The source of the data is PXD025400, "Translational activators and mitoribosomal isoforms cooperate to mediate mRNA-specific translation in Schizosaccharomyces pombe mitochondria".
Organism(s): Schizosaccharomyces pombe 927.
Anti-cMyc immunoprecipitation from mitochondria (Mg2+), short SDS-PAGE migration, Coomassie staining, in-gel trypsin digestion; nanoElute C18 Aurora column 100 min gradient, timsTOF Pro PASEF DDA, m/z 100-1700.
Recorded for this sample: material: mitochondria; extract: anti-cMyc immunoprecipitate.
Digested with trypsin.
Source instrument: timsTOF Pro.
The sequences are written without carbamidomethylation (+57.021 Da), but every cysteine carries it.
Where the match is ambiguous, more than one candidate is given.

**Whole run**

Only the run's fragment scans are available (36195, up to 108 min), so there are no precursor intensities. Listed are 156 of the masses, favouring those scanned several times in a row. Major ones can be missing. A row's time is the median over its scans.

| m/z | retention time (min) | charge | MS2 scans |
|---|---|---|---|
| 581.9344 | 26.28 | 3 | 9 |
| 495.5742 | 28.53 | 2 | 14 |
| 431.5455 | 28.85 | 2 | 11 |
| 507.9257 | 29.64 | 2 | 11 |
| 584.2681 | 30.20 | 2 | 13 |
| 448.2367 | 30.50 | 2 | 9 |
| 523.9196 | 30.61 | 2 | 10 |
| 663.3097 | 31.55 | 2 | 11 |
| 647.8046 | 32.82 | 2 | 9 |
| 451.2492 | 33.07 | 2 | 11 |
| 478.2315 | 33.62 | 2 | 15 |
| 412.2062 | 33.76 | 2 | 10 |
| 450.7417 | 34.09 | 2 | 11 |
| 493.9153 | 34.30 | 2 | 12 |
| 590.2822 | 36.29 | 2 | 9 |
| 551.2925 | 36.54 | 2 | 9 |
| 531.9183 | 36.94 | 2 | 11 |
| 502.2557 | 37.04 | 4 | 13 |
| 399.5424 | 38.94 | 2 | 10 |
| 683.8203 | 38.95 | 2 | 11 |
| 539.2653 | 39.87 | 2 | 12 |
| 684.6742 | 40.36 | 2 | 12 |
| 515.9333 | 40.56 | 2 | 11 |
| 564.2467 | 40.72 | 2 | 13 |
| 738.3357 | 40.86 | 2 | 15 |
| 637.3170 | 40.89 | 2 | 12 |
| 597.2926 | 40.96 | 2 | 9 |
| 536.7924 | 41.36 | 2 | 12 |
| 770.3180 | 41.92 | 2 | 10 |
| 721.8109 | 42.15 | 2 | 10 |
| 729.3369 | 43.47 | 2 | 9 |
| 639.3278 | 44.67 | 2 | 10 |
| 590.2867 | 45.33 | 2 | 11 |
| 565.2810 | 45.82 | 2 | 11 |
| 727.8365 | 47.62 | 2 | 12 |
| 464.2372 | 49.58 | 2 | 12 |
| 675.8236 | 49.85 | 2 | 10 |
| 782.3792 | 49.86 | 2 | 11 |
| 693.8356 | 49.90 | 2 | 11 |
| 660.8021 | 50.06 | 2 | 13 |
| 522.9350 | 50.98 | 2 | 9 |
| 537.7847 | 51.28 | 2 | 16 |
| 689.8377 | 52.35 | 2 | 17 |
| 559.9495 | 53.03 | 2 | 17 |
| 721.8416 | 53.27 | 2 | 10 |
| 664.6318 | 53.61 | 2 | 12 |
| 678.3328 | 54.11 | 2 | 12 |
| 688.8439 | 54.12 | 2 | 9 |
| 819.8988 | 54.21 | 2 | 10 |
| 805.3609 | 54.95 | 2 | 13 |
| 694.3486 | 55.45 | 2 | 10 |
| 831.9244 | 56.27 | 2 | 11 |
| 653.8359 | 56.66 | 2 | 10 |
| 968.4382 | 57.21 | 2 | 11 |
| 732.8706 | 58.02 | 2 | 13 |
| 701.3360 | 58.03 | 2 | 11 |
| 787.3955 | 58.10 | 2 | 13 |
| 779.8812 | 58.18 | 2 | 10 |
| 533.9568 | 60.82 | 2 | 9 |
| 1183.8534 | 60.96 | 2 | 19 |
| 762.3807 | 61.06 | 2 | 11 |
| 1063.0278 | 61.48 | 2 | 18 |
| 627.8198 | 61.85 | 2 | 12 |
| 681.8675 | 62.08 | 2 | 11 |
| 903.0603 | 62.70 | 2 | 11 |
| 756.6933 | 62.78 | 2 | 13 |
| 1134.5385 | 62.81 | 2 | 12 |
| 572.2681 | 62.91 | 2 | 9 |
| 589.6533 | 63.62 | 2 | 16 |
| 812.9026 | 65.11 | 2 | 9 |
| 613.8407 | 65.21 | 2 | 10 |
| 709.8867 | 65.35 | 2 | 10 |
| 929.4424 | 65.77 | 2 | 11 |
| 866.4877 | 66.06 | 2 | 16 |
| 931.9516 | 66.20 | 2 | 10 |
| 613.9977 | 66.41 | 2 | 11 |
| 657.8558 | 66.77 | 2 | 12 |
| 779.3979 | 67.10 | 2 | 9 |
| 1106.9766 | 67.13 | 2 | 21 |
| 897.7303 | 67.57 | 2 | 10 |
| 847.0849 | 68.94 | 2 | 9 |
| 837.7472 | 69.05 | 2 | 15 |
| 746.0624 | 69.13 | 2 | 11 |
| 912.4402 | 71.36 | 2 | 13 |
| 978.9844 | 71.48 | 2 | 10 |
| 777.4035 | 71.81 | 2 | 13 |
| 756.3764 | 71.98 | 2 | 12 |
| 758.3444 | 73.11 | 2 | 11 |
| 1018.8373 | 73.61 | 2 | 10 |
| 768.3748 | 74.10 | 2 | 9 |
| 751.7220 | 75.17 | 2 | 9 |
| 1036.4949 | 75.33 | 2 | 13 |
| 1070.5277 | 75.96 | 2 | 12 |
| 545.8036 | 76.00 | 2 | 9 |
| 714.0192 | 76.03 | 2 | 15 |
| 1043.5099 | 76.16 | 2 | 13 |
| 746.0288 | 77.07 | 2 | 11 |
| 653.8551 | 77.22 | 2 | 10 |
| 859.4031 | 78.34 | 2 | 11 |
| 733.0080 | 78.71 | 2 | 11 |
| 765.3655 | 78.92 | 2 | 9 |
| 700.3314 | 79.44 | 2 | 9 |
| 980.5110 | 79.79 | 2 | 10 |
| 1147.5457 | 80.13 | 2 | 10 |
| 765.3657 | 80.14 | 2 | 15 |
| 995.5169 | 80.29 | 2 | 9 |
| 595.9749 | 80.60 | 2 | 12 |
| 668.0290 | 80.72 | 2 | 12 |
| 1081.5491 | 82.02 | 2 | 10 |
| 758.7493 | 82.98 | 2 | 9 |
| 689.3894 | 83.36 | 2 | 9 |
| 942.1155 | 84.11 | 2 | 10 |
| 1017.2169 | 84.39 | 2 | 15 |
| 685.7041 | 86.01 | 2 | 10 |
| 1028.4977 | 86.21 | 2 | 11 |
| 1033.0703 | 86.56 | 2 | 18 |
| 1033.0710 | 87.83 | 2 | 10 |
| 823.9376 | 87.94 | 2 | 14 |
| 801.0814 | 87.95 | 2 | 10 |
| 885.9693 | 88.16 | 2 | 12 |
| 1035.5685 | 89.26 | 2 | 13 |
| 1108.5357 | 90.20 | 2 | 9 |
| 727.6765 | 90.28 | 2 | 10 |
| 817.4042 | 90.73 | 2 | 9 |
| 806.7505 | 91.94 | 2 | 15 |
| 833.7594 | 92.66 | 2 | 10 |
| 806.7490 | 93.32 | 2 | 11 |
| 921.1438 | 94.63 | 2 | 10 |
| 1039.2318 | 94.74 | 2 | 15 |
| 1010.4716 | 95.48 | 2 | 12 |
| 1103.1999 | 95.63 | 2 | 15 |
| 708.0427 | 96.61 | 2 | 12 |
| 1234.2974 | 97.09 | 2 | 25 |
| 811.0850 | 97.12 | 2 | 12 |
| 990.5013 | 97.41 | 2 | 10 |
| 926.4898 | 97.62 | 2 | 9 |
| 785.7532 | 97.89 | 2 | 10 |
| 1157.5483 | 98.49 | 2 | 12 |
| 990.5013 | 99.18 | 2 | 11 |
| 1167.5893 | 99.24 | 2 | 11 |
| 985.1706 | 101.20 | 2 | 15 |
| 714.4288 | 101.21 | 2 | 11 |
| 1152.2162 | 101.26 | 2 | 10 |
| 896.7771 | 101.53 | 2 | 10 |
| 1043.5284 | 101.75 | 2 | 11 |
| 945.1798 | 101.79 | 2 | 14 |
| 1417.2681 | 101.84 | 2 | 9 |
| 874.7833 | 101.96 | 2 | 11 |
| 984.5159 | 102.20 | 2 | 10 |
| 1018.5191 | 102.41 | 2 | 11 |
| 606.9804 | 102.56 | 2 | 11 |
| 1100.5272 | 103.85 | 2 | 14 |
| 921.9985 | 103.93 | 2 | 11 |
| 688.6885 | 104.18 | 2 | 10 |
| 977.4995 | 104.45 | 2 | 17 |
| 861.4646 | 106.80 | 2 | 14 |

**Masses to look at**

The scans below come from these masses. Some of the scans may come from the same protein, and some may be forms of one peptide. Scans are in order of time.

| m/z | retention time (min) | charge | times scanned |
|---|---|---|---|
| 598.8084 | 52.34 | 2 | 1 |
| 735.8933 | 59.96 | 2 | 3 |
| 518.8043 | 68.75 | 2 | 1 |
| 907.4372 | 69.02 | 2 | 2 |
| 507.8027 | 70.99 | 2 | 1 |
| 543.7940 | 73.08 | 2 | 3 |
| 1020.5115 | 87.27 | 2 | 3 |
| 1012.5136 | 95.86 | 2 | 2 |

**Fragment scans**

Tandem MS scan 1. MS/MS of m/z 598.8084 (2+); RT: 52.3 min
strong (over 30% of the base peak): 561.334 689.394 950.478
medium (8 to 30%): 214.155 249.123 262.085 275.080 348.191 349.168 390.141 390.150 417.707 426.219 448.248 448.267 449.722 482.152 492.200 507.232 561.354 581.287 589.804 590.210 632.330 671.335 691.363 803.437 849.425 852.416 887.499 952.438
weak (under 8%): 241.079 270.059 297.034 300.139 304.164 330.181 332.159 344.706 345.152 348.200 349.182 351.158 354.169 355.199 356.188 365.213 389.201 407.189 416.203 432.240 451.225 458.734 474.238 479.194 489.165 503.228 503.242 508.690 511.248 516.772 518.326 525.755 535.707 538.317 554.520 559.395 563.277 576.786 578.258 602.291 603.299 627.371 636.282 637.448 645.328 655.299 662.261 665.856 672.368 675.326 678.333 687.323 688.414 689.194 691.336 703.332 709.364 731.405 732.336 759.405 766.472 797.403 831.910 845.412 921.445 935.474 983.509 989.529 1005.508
Interpretation: FVTCQIVSSR [99%]
Protein: Large ribosomal subunit protein uL18A (rpl501, P52822) (or a close relative)
Identified fragments:
950.48,y8
689.39,y6
561.33,y5
849.43,y7
448.25,y4
589.80,precursor-H2O²⁺
348.19,b3
390.14,int. TCQ
349.18,y3
935.47,b8
330.18,b3-H2O
503.23,int. TCQI
636.28,b5
732.34,b6-NH3
332.16,y3-NH3
416.20,y7-H2O²⁺
672.37,y6-NH3

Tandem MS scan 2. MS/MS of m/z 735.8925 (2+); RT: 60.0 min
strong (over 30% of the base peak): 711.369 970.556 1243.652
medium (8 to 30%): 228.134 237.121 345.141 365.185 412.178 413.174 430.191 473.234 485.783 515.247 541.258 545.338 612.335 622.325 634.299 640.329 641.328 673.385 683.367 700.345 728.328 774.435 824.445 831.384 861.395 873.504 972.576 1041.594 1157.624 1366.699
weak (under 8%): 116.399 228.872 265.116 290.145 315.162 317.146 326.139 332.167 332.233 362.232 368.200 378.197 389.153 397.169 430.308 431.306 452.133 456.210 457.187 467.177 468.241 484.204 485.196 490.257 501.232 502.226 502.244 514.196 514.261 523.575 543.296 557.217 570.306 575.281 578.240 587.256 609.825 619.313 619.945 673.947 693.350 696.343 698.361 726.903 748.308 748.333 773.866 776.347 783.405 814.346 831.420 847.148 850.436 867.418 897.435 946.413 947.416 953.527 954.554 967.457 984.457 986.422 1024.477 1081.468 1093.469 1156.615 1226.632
Interpretation: NISDAPVTQDVAIK [99%]
Protein: ABC1 family protein C21C3.03, mitochondrial (SPBC21C3.03, Q9P7M0)
Identified fragments:
970.56,y9
1243.65,y12
774.44,y7
541.26,int. PVTQD
1041.59,y10
485.78,y9²⁺
473.23,a5
430.19,b4
873.50,y8
345.14,int. TQD
545.34,y5
413.17,b4-NH3
228.13,b2
673.39,y6
412.18,b4-H2O
640.33,int. PVTQDV
622.33,y12²⁺
501.23,b5
315.16,b3
484.20,b5-NH3
430.31,y4
1024.48,b10-NH3
1226.63,y12-NH3
1156.62,y11
570.31,y11-NH3²⁺
953.53,y9-NH3

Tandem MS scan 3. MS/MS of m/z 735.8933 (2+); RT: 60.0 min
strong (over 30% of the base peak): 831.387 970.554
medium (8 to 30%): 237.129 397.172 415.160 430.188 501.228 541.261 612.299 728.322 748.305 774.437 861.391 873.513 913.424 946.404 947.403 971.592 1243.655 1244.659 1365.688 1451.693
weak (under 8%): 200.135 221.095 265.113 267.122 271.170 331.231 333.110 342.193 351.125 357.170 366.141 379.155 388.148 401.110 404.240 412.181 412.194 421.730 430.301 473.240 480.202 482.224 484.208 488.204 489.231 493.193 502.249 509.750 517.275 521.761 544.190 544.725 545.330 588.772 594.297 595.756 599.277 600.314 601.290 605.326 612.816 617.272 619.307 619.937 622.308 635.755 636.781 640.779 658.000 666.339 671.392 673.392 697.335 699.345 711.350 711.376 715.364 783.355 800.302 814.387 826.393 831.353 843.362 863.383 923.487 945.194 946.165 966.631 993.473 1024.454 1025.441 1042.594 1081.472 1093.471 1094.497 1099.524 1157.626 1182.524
The same precursor as scan 2 and at about the same time. Recurring here: that scan's b5, y4, y5, y6, y7, y8, y9 and y12.
Interpretation: NISDAPVTQDVAIK [99%]
Protein: ABC1 family protein C21C3.03, mitochondrial (SPBC21C3.03, Q9P7M0)
Identified fragments:
970.55,y9
774.44,y7
501.23,b5
873.51,y8
541.26,int. PVTQD
1244.66,y12 iso1
1243.66,y12
430.19,b4
673.39,y6
1024.45,b10-NH3
545.33,y5
430.30,y4
484.21,b5-NH3
331.23,y3
412.18,b4-H2O

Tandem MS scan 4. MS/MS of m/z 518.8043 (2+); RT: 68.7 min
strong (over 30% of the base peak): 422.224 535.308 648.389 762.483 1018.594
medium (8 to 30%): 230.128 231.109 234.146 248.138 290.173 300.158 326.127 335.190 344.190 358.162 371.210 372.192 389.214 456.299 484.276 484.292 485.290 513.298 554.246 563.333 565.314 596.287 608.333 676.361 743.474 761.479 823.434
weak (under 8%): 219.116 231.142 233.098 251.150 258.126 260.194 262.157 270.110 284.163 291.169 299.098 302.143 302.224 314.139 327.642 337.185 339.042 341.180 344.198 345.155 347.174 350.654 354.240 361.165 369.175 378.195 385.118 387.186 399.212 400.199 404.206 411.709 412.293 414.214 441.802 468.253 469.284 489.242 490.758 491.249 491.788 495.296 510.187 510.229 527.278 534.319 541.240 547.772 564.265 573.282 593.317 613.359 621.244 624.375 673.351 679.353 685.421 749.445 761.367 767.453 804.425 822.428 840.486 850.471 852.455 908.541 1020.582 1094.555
Interpretation: QFLLLSTSK [99%]
Protein: ABC1 family protein C21C3.03, mitochondrial (SPBC21C3.03, Q9P7M0)
Identified fragments:
535.31,y5
648.39,y6
422.22,y4
335.19,y3
389.21,b3
761.48,y7
371.21,b3-H2O
372.19,b3-NH3
484.29,b4-H2O
248.14,a2
234.15,y2
743.47,y7-H2O
258.13,b2-H2O
908.54,y8
404.21,y4-H2O

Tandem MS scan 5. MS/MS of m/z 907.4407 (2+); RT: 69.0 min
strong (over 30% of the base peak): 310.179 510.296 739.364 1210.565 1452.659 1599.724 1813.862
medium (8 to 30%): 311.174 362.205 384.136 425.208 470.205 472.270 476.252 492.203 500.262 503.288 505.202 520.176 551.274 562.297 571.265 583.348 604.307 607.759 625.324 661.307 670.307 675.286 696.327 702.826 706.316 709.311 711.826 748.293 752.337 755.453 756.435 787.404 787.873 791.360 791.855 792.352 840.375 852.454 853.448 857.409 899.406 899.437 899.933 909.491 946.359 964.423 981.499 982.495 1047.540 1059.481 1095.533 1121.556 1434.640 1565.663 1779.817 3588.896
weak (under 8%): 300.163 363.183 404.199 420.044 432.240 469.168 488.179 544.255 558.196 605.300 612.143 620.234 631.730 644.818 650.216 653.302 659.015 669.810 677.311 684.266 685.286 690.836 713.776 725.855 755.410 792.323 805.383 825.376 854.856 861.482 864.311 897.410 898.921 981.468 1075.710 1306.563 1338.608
Interpretation: TIFNQDNEINDSIYK [99%]
Protein: ABC1 family protein C21C3.03, mitochondrial (SPBC21C3.03, Q9P7M0)
Identified fragments:
1813.86,precursor
739.36,y6
1599.72,y13
1452.66,y12
310.18,y2
1210.57,y10
510.30,y4
661.31,y11-NH3²⁺
625.32,y5
362.21,b3
476.25,b4
1434.64,y12-H2O
792.35,y13-NH3²⁺ iso1
505.20,int. FNQD
791.86,y13-NH3²⁺
852.45,y7
1095.53,y9
604.31,b5
791.36,y13-H2O²⁺
981.50,y8
1338.61,y11
898.92,precursor-NH3²⁺
669.81,y11²⁺

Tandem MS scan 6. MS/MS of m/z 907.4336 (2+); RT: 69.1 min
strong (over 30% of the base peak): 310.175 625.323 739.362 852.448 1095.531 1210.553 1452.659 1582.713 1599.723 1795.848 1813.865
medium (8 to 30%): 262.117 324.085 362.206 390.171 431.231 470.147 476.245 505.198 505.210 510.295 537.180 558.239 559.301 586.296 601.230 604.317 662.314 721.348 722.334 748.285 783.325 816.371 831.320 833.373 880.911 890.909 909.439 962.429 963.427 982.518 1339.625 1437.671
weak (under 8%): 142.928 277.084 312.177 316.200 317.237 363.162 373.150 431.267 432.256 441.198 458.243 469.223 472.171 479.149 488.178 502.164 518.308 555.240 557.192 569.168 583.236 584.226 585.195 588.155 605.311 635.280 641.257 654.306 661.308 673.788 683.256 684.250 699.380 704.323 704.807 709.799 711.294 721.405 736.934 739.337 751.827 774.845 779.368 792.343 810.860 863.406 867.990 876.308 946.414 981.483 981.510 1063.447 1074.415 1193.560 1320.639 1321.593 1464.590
The same precursor as scan 5 and at about the same time. Recurring here: that scan's y5, y6, y7, y8, y9, y10, y12 and y13.
Interpretation: TIFNQDNEINDSIYK [99%]
Protein: ABC1 family protein C21C3.03, mitochondrial (SPBC21C3.03, Q9P7M0)
Identified fragments:
1813.87,precursor
739.36,y6
1599.72,y13
852.45,y7
625.32,y5
310.18,y2
1452.66,y12
1582.71,y13-NH3
1095.53,y9
1210.55,y10
262.12,int. FN
476.25,b4
362.21,b3
586.30,b5-H2O
510.30,y4
722.33,y6-NH3
721.35,y6-H2O
962.43,b8
604.32,b5
833.37,b7
458.24,b4-H2O
981.48,y8
661.31,y11-NH3²⁺
1321.59,y11-NH3

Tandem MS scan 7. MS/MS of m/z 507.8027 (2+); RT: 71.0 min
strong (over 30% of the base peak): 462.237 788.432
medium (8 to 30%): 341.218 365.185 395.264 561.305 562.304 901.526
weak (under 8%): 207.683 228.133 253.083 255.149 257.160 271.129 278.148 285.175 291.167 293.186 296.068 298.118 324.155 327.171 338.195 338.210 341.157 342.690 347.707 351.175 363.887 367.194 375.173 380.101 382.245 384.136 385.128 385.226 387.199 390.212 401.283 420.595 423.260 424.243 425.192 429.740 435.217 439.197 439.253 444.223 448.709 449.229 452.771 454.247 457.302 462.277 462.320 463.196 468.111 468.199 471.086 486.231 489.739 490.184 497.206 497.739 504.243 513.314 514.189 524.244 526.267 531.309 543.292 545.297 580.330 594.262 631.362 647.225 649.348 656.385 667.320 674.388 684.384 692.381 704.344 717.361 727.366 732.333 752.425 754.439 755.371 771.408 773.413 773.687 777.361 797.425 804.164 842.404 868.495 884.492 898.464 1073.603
Interpretation: LINLVPSMK [99%]
Protein: ABC1 family protein C21C3.03, mitochondrial (SPBC21C3.03, Q9P7M0)
Identified fragments:
462.24,y4
788.43,y7
561.31,y5
365.19,y3
341.22,b3
444.22,y4-H2O
228.13,int. IN
674.39,y6
543.29,y5-H2O
884.49,y8-NH3
656.39,y6-H2O
771.41,y7-NH3
868.50,b8

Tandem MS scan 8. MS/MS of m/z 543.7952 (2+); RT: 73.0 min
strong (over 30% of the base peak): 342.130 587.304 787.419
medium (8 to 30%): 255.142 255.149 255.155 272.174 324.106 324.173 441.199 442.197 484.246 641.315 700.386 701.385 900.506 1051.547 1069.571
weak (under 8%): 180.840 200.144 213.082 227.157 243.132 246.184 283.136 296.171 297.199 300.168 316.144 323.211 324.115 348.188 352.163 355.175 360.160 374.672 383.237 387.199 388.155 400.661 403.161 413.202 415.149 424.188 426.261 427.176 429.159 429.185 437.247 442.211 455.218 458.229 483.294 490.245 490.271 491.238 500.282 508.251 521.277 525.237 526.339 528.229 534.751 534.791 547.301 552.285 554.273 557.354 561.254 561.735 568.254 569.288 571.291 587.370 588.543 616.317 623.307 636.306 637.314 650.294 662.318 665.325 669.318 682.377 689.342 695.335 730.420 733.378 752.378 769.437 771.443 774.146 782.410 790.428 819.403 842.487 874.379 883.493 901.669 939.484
Interpretation: WLSLPDEVK [99%]
Protein: ABC1 family protein C21C3.03, mitochondrial (SPBC21C3.03, Q9P7M0)
Identified fragments:
587.30,y5
787.42,y7
342.13,int. PDE
900.51,y8
272.17,a2
700.39,y6
441.20,int. PDEV
300.17,b2
569.29,y5-H2O
682.38,y6-H2O
490.25,y4
500.28,b4
246.18,y2
387.20,b3
413.20,int. SLPD
534.79,precursor-H2O²⁺
883.49,y8-NH3

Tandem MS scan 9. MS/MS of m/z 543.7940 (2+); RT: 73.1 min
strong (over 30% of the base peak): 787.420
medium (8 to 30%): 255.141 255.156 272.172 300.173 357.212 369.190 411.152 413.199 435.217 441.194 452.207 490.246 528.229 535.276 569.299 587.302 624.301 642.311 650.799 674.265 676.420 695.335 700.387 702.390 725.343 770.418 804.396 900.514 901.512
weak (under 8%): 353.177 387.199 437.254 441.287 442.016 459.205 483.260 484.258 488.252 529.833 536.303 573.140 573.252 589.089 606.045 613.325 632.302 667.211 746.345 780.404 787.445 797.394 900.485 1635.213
The same precursor as scan 8 and at about the same time. Shared peaks include that scan's b2, b3, y4, y5, y6, y7 and y8.
Interpretation: WLSLPDEVK [99%]
Protein: ABC1 family protein C21C3.03, mitochondrial (SPBC21C3.03, Q9P7M0)
Identified fragments:
787.42,y7
535.28,precursor-NH3²⁺
587.30,y5
300.17,b2
369.19,b3-H2O
357.21,y3-H2O
272.17,a2
569.30,y5-H2O
700.39,y6
900.51,y8
490.25,y4
387.20,b3

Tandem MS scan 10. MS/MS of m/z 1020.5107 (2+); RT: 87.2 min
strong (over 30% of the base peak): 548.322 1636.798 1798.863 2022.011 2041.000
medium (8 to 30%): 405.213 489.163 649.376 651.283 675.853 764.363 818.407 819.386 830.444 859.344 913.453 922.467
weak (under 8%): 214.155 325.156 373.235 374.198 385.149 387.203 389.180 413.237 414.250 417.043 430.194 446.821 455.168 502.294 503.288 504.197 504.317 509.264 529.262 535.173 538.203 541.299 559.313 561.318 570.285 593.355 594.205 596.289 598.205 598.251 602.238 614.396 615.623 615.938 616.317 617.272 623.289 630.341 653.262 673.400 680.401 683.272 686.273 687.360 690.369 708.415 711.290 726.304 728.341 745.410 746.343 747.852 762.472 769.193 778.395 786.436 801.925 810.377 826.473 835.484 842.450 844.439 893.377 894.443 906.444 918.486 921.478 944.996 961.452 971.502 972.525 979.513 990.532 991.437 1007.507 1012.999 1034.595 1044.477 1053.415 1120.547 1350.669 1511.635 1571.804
Interpretation: QLYPEM[Oxidation]DLLSNATPYLR [90%]
Protein: ABC1 family protein C21C3.03, mitochondrial (SPBC21C3.03, Q9P7M0)
Identified fragments:
1798.86,y15
548.32,y4
405.21,b3
818.41,y14²⁺
649.38,y5
489.16,int. PEM[Oxidation]D
1571.80,y14-CH4SO
214.16,a2
387.20,b3-H2O
921.48,y8
893.38,b7
509.26,y9-NH3²⁺

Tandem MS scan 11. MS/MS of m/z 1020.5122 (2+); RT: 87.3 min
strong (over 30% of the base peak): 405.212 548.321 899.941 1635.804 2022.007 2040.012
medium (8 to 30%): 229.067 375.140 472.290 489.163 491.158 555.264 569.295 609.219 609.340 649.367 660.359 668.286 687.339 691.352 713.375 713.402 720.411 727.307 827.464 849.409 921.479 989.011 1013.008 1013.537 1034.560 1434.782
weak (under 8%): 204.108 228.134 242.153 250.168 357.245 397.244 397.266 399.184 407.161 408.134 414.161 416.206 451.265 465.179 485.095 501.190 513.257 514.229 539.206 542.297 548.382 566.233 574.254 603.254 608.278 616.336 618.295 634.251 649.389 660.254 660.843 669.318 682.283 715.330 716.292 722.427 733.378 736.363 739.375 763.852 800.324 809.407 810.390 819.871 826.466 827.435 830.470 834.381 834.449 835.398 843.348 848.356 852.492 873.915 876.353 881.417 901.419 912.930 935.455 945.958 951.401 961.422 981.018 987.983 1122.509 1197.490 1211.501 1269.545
The same precursor as scan 10 and at about the same time. Recurring here: scan 10's b3, y4, y5 and y8.
Interpretation: QLYPEM[Oxidation]DLLSNATPYLR [99%]
Protein: ABC1 family protein C21C3.03, mitochondrial (SPBC21C3.03, Q9P7M0)
Identified fragments:
2040.01,precursor
1635.80,y14
405.21,b3
548.32,y4
899.94,y15²⁺
649.37,y5
489.16,int. PEM[Oxidation]D
1034.56,y9
921.48,y8
720.41,y6
242.15,b2
834.45,y7
876.35,b7-NH3
451.27,y3
715.33,int. PEM[Oxidation]DLL
809.41,y14-H2O²⁺

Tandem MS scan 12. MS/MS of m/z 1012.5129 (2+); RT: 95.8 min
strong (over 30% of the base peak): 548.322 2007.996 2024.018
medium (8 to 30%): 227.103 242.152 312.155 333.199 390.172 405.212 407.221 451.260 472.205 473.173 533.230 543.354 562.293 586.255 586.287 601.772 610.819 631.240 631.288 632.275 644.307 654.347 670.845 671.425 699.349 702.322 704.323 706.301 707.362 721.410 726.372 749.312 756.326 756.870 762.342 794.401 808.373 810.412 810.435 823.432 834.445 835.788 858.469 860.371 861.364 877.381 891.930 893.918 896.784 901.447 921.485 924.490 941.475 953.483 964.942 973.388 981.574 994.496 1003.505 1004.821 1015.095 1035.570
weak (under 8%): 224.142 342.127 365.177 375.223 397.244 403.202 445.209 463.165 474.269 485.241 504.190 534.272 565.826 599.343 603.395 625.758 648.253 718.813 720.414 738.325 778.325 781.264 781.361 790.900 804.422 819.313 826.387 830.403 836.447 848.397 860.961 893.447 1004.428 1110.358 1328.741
Against scan 10, this peptide measures about 16.00 Da lighter. Recurring here: scan 10's b3, y4 and y8. Shifted by that mass, divided by the ion's charge: that scan's b7 to 877.38, y14²⁺ to 810.41.
Interpretation: QLYPEMDLLSNATPYLR [99%]
Protein: ABC1 family protein C21C3.03, mitochondrial (SPBC21C3.03, Q9P7M0)
Identified fragments:
2024.02,precursor
548.32,y4
921.49,y8
810.41,y14²⁺
586.26,int. PEMDL
891.93,y15²⁺
1003.51,precursor-H2O²⁺
405.21,b3
877.38,b7
242.15,b2
473.17,int. PEMD
451.26,y3
762.34,b6
834.45,y7
720.41,y6
485.24,b4-NH3
224.14,b2-H2O

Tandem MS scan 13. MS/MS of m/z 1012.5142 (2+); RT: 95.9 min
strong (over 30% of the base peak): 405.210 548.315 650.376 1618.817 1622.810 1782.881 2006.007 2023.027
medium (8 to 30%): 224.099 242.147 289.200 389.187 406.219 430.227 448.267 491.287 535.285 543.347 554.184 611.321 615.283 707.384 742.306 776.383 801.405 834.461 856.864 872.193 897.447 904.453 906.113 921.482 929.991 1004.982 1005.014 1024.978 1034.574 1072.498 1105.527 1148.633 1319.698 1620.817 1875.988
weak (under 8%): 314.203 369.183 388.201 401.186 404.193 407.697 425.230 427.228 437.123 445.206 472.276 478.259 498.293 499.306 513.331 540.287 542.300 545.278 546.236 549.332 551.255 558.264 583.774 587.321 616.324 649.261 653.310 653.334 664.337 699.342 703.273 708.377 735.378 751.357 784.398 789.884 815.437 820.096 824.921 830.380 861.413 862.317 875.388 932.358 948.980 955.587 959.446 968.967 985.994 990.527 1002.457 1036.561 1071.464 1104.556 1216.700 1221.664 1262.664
The same precursor as scan 12 and at about the same time. The peaks in common include that scan's b2, b3, y4, y7 and y8.
Interpretation: QLYPEMDLLSNATPYLR [90%]
Protein: ABC1 family protein C21C3.03, mitochondrial (SPBC21C3.03, Q9P7M0)
Identified fragments:
1782.88,y15
548.32,y4
405.21,b3
921.48,y8
801.41,y14-H2O²⁺
904.45,y8-NH3
834.46,y7
242.15,b2
1034.57,y9
1262.66,y11

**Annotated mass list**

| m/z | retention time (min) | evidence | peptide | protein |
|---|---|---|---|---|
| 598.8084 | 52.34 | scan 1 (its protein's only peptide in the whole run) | FVTCQIVSSR | rpl501 (or a close relative) (rests on one peptide) |
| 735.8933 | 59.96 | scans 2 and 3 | NISDAPVTQDVAIK | SPBC21C3.03 |
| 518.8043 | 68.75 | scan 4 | QFLLLSTSK | SPBC21C3.03 |
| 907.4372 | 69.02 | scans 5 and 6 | TIFNQDNEINDSIYK | SPBC21C3.03 |
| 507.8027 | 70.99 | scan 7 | LINLVPSMK | SPBC21C3.03 |
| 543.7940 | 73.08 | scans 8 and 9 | WLSLPDEVK | SPBC21C3.03 |
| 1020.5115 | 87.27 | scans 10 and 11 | QLYPEM[Oxidation]DLLSNATPYLR | SPBC21C3.03 |
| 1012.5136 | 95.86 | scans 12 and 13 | QLYPEMDLLSNATPYLR | SPBC21C3.03 |

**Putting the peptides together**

- Scans 2, 3, 4, 5, 6, 7, 8, 9, 10, 11, 12 and 13: 6 peptides of ABC1 family protein C21C3.03, mitochondrial (SPBC21C3.03, Q9P7M0). These scans cover residues 309-322, 345-362, 472-486, 627-643 and 668-676 of its 692 residues.